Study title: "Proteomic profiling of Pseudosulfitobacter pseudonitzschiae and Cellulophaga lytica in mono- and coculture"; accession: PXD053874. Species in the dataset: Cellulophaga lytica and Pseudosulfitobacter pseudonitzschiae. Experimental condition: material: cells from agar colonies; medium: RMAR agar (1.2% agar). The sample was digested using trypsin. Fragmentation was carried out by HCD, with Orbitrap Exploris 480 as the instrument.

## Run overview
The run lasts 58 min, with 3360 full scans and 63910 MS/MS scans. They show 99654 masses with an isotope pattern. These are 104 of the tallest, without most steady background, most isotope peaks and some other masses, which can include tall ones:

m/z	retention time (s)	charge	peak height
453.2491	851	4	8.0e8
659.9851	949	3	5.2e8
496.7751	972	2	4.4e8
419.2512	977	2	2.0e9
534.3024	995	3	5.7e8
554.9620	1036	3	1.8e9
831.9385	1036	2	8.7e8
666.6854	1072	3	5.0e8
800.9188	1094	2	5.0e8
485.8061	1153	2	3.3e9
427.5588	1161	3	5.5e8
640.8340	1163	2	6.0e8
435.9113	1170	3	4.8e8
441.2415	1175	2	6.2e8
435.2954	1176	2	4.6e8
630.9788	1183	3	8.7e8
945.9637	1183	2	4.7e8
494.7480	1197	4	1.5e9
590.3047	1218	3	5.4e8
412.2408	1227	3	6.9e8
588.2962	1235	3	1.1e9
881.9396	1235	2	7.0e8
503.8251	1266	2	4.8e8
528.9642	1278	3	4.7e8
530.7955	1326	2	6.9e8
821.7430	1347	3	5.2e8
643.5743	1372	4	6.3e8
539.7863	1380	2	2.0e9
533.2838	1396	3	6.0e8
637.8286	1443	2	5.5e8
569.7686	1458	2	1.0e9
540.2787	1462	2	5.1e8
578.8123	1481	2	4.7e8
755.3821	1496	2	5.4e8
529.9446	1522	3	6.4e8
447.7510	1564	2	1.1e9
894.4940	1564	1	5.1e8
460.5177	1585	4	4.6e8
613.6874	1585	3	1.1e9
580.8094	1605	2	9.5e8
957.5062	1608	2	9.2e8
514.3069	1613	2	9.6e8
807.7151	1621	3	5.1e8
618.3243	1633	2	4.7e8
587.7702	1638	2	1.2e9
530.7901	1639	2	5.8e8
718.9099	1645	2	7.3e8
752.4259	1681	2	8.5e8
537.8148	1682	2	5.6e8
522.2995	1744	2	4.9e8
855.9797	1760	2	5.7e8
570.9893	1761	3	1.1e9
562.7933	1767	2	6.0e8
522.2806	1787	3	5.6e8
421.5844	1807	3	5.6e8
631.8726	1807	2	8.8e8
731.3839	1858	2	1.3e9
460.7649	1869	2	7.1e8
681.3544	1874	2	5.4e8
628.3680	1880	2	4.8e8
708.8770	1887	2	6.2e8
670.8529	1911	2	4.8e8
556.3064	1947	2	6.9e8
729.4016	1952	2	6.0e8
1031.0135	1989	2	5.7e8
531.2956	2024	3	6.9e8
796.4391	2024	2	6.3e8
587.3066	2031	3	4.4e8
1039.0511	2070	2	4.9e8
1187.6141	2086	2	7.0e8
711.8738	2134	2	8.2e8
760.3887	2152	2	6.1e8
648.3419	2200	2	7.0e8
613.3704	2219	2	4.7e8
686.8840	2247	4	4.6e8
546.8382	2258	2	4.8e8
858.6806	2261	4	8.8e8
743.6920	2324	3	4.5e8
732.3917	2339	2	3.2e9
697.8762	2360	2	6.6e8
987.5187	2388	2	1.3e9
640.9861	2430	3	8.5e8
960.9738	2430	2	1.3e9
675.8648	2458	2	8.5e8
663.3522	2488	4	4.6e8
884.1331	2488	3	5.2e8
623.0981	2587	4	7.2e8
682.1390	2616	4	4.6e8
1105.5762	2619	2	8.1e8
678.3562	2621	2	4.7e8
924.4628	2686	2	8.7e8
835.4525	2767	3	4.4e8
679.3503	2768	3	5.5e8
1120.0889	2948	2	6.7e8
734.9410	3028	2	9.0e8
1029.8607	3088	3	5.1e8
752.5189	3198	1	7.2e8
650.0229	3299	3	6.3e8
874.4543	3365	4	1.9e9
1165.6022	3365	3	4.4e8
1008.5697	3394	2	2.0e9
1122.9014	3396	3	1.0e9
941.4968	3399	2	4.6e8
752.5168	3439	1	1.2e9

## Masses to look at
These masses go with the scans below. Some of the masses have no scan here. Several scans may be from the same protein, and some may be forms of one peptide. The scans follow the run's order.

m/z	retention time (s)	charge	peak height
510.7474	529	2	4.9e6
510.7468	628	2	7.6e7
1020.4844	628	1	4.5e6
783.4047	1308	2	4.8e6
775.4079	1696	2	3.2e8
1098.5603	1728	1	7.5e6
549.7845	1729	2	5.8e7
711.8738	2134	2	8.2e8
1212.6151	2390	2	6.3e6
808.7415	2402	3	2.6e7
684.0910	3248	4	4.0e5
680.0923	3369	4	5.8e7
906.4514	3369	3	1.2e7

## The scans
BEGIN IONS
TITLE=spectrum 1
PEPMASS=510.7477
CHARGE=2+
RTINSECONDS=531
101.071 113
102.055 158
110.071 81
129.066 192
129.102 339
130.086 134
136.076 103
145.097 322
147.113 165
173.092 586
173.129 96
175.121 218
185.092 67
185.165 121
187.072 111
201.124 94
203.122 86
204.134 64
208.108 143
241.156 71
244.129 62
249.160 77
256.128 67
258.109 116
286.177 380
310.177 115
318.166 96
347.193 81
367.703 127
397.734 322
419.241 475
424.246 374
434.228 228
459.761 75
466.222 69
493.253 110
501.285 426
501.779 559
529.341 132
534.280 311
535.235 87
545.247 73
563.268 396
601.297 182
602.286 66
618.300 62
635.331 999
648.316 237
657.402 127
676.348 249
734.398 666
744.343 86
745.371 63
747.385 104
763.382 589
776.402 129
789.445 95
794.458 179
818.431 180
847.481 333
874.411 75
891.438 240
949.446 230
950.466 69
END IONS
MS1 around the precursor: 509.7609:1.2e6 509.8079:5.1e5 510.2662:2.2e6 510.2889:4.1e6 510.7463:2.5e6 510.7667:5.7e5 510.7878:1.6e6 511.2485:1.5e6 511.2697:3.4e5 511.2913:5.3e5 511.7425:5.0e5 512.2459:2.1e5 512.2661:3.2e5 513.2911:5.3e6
Ions assigned: y1 at 147.11, y3 at 347.19, y4 at 434.23, y5 at 563.27, y6 at 676.35, y7 at 763.38, y9 at 949.45, b2 at 129.07, b3 at 258.11, y1-H2O at 129.10, y1-NH3 at 130.09, y7-H2O at 745.37, y8-H2O at 874.41, y9-H2O++ at 466.22, a2 at 101.07, E immonium at 102.06
Candidates, best first:
1) AGESIESAEK: 99%
Further peaks fit a co-eluting peptide: TTAVLSEDGK/2 at m/z 510.77, with y2 at 204.13, y5 at 535.24, y6 at 648.32, y7 at 747.39, y8 at 818.43

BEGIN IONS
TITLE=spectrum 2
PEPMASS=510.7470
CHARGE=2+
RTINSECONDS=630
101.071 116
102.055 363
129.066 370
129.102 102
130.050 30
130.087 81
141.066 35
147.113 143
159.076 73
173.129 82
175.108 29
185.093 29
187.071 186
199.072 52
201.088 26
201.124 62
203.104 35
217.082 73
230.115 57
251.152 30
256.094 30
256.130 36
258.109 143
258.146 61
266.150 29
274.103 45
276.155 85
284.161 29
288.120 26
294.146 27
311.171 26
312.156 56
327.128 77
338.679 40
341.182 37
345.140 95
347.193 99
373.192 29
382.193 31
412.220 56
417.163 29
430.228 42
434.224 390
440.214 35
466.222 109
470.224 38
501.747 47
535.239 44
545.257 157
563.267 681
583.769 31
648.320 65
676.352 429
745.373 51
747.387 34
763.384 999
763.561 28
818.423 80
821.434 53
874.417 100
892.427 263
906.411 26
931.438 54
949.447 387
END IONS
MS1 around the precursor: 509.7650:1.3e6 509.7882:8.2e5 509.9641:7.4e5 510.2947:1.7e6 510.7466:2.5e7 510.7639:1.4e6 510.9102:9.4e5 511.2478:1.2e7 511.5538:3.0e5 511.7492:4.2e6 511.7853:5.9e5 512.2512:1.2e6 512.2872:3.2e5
The same precursor as scan 1, but 2 min later. Recurring here: scan 1's b3, y1, y3, y4, y5, y6, y7 and y9.
Ions assigned: y1 at 147.11, y2 at 276.16, y3 at 347.19, y4 at 434.22, y5 at 563.27, y6 at 676.35, y6++ at 338.68, y7 at 763.38, y7++ at 382.19, y8 at 892.43, y9 at 949.45, b2 at 129.07, b3 at 258.11, b4 at 345.14, y1-H2O at 129.10, y1-NH3 at 130.09, y2-H2O at 258.15, y5-H2O at 545.26, y7-H2O at 745.37, y7-H2O++ at 373.19, y8-H2O at 874.42, y9-H2O at 931.44, y9-H2O++ at 466.22, b4-H2O at 327.13, b5-H2O at 440.21, a2 at 101.07, a3 at 230.12, internal SA-H2O at 141.07, internal SA at 159.08, internal SI-CO at 173.13, internal GE at 187.07, internal ES-H2O at 199.07, internal AE at 201.09, internal SI at 201.12, internal ES at 217.08, internal GES-H2O at 256.09, internal GES at 274.10, internal ESA at 288.12, internal ESAE at 417.16, E immonium at 102.06
Candidates, best first:
1) AGESIESAEK: 99%
Further peaks fit a co-eluting peptide: TTAVLSEDGK/2 at m/z 510.76, with b2 at 203.10, y5 at 535.24, y6 at 648.32, y7 at 747.39, y8 at 818.42

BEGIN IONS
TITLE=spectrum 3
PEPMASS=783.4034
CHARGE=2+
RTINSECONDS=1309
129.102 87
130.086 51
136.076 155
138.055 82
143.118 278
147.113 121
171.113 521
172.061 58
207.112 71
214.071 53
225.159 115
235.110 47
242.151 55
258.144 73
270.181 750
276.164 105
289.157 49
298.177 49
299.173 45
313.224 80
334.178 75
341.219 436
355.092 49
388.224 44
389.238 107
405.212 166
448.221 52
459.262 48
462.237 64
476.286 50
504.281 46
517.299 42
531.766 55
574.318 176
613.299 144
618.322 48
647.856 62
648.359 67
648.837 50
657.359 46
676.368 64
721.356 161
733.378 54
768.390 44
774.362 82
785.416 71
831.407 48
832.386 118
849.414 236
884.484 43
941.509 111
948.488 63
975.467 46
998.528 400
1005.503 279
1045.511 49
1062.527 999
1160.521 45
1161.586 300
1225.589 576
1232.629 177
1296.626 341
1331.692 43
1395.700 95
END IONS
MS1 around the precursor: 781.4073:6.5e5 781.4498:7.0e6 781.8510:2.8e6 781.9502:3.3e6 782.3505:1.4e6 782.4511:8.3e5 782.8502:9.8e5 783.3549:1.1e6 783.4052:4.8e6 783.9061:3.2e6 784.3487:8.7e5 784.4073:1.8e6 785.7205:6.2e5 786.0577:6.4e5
Ions assigned: y1 at 147.11, y3 at 389.24, y4 at 517.30, y5 at 574.32, y6 at 721.36, y7 at 849.41, y8 at 948.49, y9 at 1005.50, y10 at 1062.53, y10++ at 531.77, y11 at 1225.59, y11++ at 613.30, y12 at 1296.63, y13 at 1395.70, b2 at 171.11, b3 at 270.18, b4 at 341.22, b5 at 504.28, b7 at 618.32, y1-H2O at 129.10, y1-NH3 at 130.09, y2-H2O at 258.14, y6-CH4SO at 657.36, y7-CH4SO at 785.42, y7-H2O at 831.41, y7-NH3 at 832.39, y8-CH4SO at 884.48, y9-CH4SO at 941.51, y10-CH4SO at 998.53, y11-CH4SO at 1161.59, y12-CH4SO at 1232.63, y13-CH4SO at 1331.69, b10-NH3 at 975.47, a2 at 143.12, a4 at 313.22, a5 at 476.29, internal AY-CO at 207.11, internal AY at 235.11, internal QL at 242.15, internal GQL at 299.17, internal VAY at 334.18, Y immonium at 136.08
Candidates, best first:
1) AVVAYGGVQM(+15.99)GQLEK: 99%

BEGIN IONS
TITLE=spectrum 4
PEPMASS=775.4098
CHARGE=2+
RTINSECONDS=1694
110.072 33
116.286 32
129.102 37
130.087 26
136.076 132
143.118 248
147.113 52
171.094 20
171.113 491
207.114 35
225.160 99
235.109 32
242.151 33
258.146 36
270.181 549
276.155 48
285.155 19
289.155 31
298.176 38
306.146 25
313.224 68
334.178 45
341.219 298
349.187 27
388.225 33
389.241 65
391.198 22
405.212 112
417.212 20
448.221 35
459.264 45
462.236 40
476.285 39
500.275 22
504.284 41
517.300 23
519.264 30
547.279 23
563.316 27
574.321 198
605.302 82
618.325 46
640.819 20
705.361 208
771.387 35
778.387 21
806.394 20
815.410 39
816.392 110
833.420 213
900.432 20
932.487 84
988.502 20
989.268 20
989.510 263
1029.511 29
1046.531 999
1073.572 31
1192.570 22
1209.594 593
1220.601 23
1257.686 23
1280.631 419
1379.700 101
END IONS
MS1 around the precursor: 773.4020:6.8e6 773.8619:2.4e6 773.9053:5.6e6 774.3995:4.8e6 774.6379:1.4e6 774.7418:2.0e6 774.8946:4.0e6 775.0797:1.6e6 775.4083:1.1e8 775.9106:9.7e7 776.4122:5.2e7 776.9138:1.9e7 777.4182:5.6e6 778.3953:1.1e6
Against scan 3, this peptide measures about 15.99 Da lighter. Recurring here: that scan's b3, b4, b5, b7, y1, y3, y4 and y5. Moved by the same mass: that scan's y6 to 705.36, y7 to 833.42, y8 to 932.49, y9 to 989.51, y10 to 1046.53.
Ions assigned: y1 at 147.11, y2 at 276.16, y3 at 389.24, y4 at 517.30, y5 at 574.32, y6 at 705.36, y7 at 833.42, y7++ at 417.21, y8 at 932.49, y9 at 989.51, y10 at 1046.53, y11 at 1209.59, y11++ at 605.30, y12 at 1280.63, y12++ at 640.82, y13 at 1379.70, b2 at 171.11, b3 at 270.18, b4 at 341.22, b5 at 504.28, b7 at 618.33, y1-H2O at 129.10, y1-NH3 at 130.09, y2-H2O at 258.15, y4-NH3 at 500.28, y7-H2O at 815.41, y7-NH3 at 816.39, y10-NH3 at 1029.51, y11-NH3 at 1192.57, a2 at 143.12, a4 at 313.22, a5 at 476.29, internal AY-CO at 207.11, internal AY at 235.11, internal QL at 242.15, internal GVQ at 285.16, internal VAY at 334.18, internal VAYG at 391.20, Y immonium at 136.08
Candidates, best first:
1) AVVAYGGVQMGQLEK: 99%

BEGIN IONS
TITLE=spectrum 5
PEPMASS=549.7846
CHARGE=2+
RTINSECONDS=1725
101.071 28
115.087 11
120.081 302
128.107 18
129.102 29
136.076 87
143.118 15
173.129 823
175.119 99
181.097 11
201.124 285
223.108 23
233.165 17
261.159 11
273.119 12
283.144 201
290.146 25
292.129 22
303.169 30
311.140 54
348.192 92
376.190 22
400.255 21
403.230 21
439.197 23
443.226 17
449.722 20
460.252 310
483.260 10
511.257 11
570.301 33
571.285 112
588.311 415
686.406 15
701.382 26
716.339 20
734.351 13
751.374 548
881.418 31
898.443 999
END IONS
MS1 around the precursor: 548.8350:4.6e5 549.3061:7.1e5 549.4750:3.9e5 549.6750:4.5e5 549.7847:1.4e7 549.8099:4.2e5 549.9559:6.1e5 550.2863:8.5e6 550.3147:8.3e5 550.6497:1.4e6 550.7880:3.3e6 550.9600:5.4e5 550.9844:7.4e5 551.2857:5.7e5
Ions assigned: y1 at 175.12, y2 at 290.15, y3 at 403.23, y4 at 460.25, y5 at 588.31, y6 at 751.37, y6++ at 376.19, y7 at 898.44, y7++ at 449.72, b2 at 201.12, b3 at 348.19, b4 at 511.26, y2-NH3 at 273.12, y4-NH3 at 443.23, y5-H2O at 570.30, y5-NH3 at 571.29, y6-NH3 at 734.35, y7-NH3 at 881.42, a2 at 173.13, a4 at 483.26, internal IF-CO at 233.17, internal IF at 261.16, internal FY-CO at 283.14, internal YQ at 292.13, internal FY at 311.14, internal FYQ at 439.20, Q immonium at 101.07, F immonium at 120.08, Y immonium at 136.08
Candidates, best first:
1) SIFYQGLDR: 99%

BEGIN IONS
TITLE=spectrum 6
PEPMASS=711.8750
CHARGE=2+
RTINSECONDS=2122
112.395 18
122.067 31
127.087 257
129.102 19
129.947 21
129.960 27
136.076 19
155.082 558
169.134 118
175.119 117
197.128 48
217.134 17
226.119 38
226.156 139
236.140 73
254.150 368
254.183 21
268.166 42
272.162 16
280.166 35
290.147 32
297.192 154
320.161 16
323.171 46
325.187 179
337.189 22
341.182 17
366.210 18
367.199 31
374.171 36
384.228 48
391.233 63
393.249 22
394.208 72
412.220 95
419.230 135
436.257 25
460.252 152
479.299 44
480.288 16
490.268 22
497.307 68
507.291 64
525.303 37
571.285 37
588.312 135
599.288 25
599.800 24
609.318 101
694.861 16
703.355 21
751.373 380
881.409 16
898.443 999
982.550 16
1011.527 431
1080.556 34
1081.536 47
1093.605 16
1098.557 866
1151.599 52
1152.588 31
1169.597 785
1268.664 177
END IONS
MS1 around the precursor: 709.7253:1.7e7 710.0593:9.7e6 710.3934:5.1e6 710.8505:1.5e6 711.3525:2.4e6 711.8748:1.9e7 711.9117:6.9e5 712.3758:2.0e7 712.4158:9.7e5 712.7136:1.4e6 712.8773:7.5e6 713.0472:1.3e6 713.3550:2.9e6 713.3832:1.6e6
Compared with scan 5, this peptide measures about 324.18 Da heavier. Shared peaks include that scan's y1, y2, y4, y5, y6 and y7. Shifted by that mass: that scan's b2 to 525.30 (b6 here).
Ions assigned: y1 at 175.12, y2 at 290.15, y4 at 460.25, y5 at 588.31, y6 at 751.37, y7 at 898.44, y8 at 1011.53, y9 at 1098.56, y10 at 1169.60, y11 at 1268.66, b2 at 155.08, b3 at 254.15, b4 at 325.19, b5 at 412.22, b6 at 525.30, y5-NH3 at 571.29, y7-NH3 at 881.41, y9-H2O at 1080.56, y9-NH3 at 1081.54, b3-H2O at 236.14, b5-H2O at 394.21, b6-H2O at 507.29, a2 at 127.09, a3 at 226.16, a4 at 297.19, a6 at 497.31, p-NH3++ at 703.36, internal PV-CO at 169.13, internal PV at 197.13, internal PVA at 268.17, internal ASI at 272.16, internal ASIF at 419.23, Y immonium at 136.08
Candidates, best first:
1) GPVASIFYQGLDR: 99%

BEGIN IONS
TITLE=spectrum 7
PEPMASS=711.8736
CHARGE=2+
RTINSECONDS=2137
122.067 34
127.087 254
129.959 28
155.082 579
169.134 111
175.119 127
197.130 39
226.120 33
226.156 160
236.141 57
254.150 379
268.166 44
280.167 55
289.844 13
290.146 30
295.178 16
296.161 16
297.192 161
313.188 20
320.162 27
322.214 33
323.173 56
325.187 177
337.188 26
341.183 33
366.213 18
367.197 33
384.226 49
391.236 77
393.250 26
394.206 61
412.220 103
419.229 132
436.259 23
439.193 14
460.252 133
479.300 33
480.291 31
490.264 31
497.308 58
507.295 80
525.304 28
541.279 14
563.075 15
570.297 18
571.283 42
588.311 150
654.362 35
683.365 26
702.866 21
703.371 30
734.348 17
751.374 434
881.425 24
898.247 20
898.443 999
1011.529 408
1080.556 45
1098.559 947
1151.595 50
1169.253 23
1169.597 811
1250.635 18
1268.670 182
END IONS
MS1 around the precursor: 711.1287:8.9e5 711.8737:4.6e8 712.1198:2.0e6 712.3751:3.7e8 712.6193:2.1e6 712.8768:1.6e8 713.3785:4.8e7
Same precursor as scan 6 and at about the same time. Shared peaks include scan 6's y4, y5, y6, y7, y8, y9, y10 and y11.
Ions assigned: y1 at 175.12, y2 at 290.15, y4 at 460.25, y5 at 588.31, y6 at 751.37, y7 at 898.44, y8 at 1011.53, y9 at 1098.56, y10 at 1169.60, y11 at 1268.67, y12++ at 683.37, b2 at 155.08, b3 at 254.15, b4 at 325.19, b5 at 412.22, b6 at 525.30, y5-H2O at 570.30, y5-NH3 at 571.28, y6-NH3 at 734.35, y9-H2O at 1080.56, y10-H2O at 1151.60, b3-H2O at 236.14, b5-H2O at 394.21, b6-H2O at 507.30, b7-H2O at 654.36, a2 at 127.09, a3 at 226.16, a4 at 297.19, a5 at 384.23, a6 at 497.31, p-H2O++ at 702.87, internal PV-CO at 169.13, internal PV at 197.13, internal PVA at 268.17, internal ASIF at 419.23, p-H2O++ isotope at 703.37
Candidates, best first:
1) GPVASIFYQGLDR: 99%

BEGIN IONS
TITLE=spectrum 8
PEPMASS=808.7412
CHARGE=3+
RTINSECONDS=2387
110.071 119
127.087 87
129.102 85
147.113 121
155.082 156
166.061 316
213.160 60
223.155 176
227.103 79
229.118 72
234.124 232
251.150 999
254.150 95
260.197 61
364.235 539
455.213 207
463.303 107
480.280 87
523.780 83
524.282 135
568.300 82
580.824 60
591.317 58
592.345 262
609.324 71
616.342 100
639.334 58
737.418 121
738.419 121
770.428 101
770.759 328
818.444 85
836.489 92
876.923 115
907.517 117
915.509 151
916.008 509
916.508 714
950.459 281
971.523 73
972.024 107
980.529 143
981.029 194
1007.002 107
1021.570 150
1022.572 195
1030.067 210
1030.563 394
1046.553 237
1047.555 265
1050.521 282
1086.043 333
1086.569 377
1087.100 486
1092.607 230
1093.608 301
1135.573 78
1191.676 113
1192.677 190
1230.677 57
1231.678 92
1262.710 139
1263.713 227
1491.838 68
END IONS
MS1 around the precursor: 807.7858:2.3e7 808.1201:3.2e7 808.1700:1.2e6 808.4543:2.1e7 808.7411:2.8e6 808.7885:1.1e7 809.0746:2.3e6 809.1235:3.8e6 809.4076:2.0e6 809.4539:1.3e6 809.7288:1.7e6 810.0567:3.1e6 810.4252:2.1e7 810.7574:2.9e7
Ions assigned: y1 at 147.11, y16++ at 876.92, y17++ at 950.46, y18++ at 1007.00, y19++ at 1050.52, y20++ at 1086.04, y21++ at 1135.57, b2 at 155.08, b3 at 254.15, y1-H2O at 129.10, a2 at 127.09
Candidates, best first:
1) GPVASIFYQGLDRAGESIESAEK: 90%
Further peaks fit a co-eluting peptide: IHIVEPELDIAVANAVKEGYLK/3 at m/z 807.79, with b2 at 251.15, y2 at 260.20, b3 at 364.24, b4 at 463.30, y4 at 480.28, b5 at 592.35, y5 at 609.32, y6 at 737.42, b7 at 818.44, y7 at 836.49, y9 at 1021.57, b9 at 1046.55, y10 at 1092.61, y11 at 1191.68, b11 at 1230.68, y12 at 1262.71

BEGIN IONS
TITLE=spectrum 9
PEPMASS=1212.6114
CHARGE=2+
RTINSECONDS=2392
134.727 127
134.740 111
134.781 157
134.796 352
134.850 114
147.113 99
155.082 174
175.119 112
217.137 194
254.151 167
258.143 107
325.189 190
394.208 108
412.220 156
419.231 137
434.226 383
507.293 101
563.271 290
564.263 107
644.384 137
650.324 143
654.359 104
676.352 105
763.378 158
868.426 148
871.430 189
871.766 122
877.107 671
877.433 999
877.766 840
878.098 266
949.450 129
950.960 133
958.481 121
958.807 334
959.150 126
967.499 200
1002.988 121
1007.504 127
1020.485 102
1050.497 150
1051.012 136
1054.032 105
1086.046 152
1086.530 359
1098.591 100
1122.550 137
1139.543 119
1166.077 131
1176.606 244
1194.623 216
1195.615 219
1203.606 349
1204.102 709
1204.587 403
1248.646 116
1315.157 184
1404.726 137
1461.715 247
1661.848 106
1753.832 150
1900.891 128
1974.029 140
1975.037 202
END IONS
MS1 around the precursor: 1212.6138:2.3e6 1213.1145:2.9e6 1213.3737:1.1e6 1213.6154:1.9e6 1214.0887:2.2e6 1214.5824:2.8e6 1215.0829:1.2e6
The same neutral mass as scan 8, in a different charge state and at about the same time. Shared peaks include that scan's b2, b3, y1 and y20++.
Ions assigned: y1 at 147.11, y4 at 434.23, y5 at 563.27, y6 at 676.35, y7 at 763.38, y9 at 949.45, y10 at 1020.49, y11 at 1176.61, y14 at 1461.72, y19++ at 1050.50, y20++ at 1086.05, b2 at 155.08, b3 at 254.15, b4 at 325.19, b5 at 412.22, b12 at 1248.65, b13 at 1404.73, b16 at 1661.85, b22++ at 1139.54, y2-H2O at 258.14, y16-NH3++ at 868.43, b5-H2O at 394.21, b6-H2O at 507.29, b7-H2O at 654.36, p-H2O++ at 1203.61, p-NH3++ at 1204.10, internal ASIF at 419.23
Candidates, best first:
1) GPVASIFYQGLDRAGESIESAEK: 99%

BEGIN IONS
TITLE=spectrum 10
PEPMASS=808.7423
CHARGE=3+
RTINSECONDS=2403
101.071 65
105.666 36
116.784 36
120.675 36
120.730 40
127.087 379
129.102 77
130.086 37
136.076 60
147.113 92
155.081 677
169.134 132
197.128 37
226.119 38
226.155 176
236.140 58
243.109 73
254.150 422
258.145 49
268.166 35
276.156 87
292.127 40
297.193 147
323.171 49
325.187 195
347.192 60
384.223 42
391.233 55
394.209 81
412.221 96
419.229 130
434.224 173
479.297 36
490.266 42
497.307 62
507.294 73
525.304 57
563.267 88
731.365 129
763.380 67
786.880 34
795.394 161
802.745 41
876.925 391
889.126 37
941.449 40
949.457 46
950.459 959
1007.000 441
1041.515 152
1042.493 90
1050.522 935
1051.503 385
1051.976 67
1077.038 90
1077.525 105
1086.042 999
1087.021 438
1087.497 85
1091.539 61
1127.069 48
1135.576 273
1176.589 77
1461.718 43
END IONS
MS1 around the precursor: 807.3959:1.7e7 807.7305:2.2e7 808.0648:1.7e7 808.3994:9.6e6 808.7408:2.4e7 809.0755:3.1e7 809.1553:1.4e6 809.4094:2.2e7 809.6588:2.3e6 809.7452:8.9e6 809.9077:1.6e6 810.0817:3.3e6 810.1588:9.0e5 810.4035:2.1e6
Same neutral mass as scan 9, in a different charge state and at about the same time. The peaks in common include scan 9's y1, y4, y5, y7, y9, y11, y14 and y20++.
Ions assigned: y1 at 147.11, y2 at 276.16, y3 at 347.19, y4 at 434.22, y5 at 563.27, y7 at 763.38, y9 at 949.46, y11 at 1176.59, y14 at 1461.72, y14++ at 731.37, y15++ at 795.39, y16++ at 876.93, y17++ at 950.46, y18++ at 1007.00, y19++ at 1050.52, y20++ at 1086.04, y21++ at 1135.58, b2 at 155.08, b3 at 254.15, b4 at 325.19, b5 at 412.22, b6 at 525.30, y1-H2O at 129.10, y1-NH3 at 130.09, y2-H2O at 258.15, y15-NH3++ at 786.88, y17-H2O++ at 941.45, y19-H2O++ at 1041.52, y20-H2O++ at 1077.04, y20-NH3++ at 1077.53, b3-H2O at 236.14, b5-H2O at 394.21, b6-H2O at 507.29, a2 at 127.09, a3 at 226.16, a4 at 297.19, a5 at 384.22, a6 at 497.31, p-H2O+++ at 802.75, internal PV-CO at 169.13, internal PV at 197.13, internal PVA at 268.17, internal ASIF at 419.23, Q immonium at 101.07, Y immonium at 136.08
Candidates, best first:
1) GPVASIFYQGLDRAGESIESAEK: 99%

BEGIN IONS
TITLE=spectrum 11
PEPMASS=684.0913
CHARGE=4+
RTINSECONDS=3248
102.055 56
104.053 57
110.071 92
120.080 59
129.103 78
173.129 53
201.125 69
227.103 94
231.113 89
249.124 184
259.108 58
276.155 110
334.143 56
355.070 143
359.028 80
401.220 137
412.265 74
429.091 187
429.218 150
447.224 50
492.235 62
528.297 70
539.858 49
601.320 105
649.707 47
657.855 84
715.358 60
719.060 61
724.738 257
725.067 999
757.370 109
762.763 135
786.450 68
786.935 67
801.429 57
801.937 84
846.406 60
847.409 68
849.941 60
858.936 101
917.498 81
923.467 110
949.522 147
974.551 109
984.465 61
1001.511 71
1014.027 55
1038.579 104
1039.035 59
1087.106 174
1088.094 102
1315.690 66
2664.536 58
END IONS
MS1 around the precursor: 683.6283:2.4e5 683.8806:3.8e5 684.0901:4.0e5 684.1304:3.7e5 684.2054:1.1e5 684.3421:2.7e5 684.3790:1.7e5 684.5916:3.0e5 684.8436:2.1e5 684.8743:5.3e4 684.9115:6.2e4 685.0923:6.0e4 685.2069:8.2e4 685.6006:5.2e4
Ions assigned: y3 at 412.27, y8 at 1001.51, y11++ at 657.86, y14++ at 801.43, y15++ at 858.94, y16++ at 923.47, b5 at 528.30, b7 at 757.37, y1-H2O at 129.10, y15-H2O++ at 849.94, a2 at 201.13, E immonium at 102.06, M immonium at 104.05, H immonium at 110.07, y14++ isotope at 801.94
Candidates, best first:
1) IDSIVNDMEDSSISLIDM(+15.99)LVDHKK: 90%

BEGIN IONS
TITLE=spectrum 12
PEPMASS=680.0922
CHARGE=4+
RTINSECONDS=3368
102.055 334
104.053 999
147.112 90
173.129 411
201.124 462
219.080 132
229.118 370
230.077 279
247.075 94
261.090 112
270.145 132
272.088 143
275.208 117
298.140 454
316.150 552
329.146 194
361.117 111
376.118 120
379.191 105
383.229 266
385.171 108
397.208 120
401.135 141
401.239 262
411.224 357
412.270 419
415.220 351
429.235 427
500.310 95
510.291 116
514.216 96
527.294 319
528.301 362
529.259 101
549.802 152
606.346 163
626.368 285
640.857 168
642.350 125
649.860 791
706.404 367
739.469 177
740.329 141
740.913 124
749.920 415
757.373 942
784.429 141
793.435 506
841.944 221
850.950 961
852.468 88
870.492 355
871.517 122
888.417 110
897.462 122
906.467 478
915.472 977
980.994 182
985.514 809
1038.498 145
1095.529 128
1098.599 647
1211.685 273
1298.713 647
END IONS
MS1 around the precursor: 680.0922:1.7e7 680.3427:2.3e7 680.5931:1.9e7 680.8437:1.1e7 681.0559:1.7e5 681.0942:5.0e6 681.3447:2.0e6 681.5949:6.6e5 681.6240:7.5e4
Against scan 11, this peptide measures about 16.00 Da lighter. Recurring here: scan 11's b5, b7 and y3. Shifted by that mass, divided by the ion's charge: that scan's y8 to 985.51, y11++ to 649.86, y14++ to 793.44, y15++ to 850.95, y16++ to 915.47.
Ions assigned: y1 at 147.11, y2 at 275.21, y3 at 412.27, y4 at 527.29, y5 at 626.37, y7 at 870.49, y8 at 985.51, y9 at 1098.60, y9++ at 549.80, y10 at 1211.69, y10++ at 606.35, y11 at 1298.71, y11++ at 649.86, y12++ at 706.40, y13++ at 749.92, y14++ at 793.44, y15++ at 850.95, y16++ at 915.47, y17++ at 980.99, y18++ at 1038.50, y19++ at 1095.53, b2 at 229.12, b3 at 316.15, b4 at 429.24, b5 at 528.30, b6 at 642.35, b7 at 757.37, b8 at 888.42, y11-H2O++ at 640.86, y13-H2O++ at 740.91, y14-H2O++ at 784.43, y15-H2O++ at 841.94, y16-H2O++ at 906.47, b3-H2O at 298.14, b4-H2O at 411.22, b5-H2O at 510.29, a2 at 201.12, a4 at 401.24, a5 at 500.31, internal DM-CO at 219.08, internal ND at 230.08, internal DM at 247.08, internal ME at 261.09, internal VND at 329.15, internal NDM at 361.12, internal DME at 376.12, internal DSIV at 415.22, E immonium at 102.06, M immonium at 104.05
Candidates, best first:
1) IDSIVNDMEDSSISLIDMLVDHKK: 99%

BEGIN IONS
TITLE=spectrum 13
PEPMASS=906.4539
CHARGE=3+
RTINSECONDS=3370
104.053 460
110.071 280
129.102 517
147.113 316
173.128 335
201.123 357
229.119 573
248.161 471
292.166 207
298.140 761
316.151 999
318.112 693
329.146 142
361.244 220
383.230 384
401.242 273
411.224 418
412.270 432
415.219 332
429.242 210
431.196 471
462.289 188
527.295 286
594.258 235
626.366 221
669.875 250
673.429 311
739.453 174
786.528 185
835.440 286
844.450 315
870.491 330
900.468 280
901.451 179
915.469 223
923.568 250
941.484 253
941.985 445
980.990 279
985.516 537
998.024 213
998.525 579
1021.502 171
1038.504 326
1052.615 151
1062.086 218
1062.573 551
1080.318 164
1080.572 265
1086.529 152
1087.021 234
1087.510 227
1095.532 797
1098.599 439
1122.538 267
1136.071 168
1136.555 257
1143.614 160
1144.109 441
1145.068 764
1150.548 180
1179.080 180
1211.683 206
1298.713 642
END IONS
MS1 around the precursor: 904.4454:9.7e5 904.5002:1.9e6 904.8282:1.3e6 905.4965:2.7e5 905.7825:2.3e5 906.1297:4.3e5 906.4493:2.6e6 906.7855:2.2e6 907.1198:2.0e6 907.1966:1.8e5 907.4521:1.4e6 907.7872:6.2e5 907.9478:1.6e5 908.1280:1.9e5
Same neutral mass as scan 12, at another charge and at about the same time. The peaks in common include scan 12's y8, y9, y10, y11, y16++, y17++, y18++ and y19++.
Ions assigned: y1 at 147.11, y3 at 412.27, y4 at 527.30, y5 at 626.37, y6 at 739.45, y7 at 870.49, y8 at 985.52, y9 at 1098.60, y10 at 1211.68, y11 at 1298.71, y16++ at 915.47, y17++ at 980.99, y18++ at 1038.50, y19++ at 1095.53, y20++ at 1145.07, b2 at 229.12, b3 at 316.15, b4 at 429.24, y1-H2O at 129.10, y19-H2O++ at 1086.53, y19-NH3++ at 1087.02, y20-H2O++ at 1136.07, y20-NH3++ at 1136.56, b3-H2O at 298.14, b4-H2O at 411.22, a2 at 201.12, a4 at 401.24, internal VND at 329.15, internal DSIV at 415.22, M immonium at 104.05, H immonium at 110.07
Candidates, best first:
1) IDSIVNDMEDSSISLIDMLVDHKK: 99%
Further peaks fit a co-eluting peptide: ADMLYKLADEIDANTEHLAQLLTK/3 at m/z 906.13, with y2 at 248.16, b3 at 318.11, y3 at 361.24, b4 at 431.20, b5 at 594.26, y6 at 673.43, b7 at 835.44, y8 at 923.57, b9 at 1021.50, y9 at 1052.62, b10 at 1150.55

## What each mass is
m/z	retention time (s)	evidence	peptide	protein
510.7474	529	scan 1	AGESIESAEK	MotA/TolQ/ExbB proton channel (F0RC15)
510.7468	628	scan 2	AGESIESAEK	MotA/TolQ/ExbB proton channel (F0RC15)
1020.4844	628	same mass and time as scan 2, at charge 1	AGESIESAEK	MotA/TolQ/ExbB proton channel (F0RC15)
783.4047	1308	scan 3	AVVAYGGVQM(+15.99)GQLEK	MotA/TolQ/ExbB proton channel (F0RC15)
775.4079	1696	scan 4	AVVAYGGVQMGQLEK	MotA/TolQ/ExbB proton channel (F0RC15)
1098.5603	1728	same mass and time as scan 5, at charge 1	SIFYQGLDR	MotA/TolQ/ExbB proton channel (F0RC15)
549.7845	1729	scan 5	SIFYQGLDR	MotA/TolQ/ExbB proton channel (F0RC15)
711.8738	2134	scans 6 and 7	GPVASIFYQGLDR	MotA/TolQ/ExbB proton channel (F0RC15)
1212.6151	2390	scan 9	GPVASIFYQGLDRAGESIESAEK	MotA/TolQ/ExbB proton channel (F0RC15)
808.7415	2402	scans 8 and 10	GPVASIFYQGLDRAGESIESAEK	MotA/TolQ/ExbB proton channel (F0RC15)
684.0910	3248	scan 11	IDSIVNDMEDSSISLIDM(+15.99)LVDHKK	MotA/TolQ/ExbB proton channel (F0RC15)
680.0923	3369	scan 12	IDSIVNDMEDSSISLIDMLVDHKK	MotA/TolQ/ExbB proton channel (F0RC15)
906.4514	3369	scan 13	IDSIVNDMEDSSISLIDMLVDHKK	MotA/TolQ/ExbB proton channel (F0RC15)

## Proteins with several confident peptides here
- Scans 1, 2, 3, 4, 5, 6, 7, 8, 9, 10, 11, 12 and 13: 6 peptides of MotA/TolQ/ExbB proton channel (Celly_1826, F0RC15). These scans cover residues 111-148 and 222-245 of its 245 residues.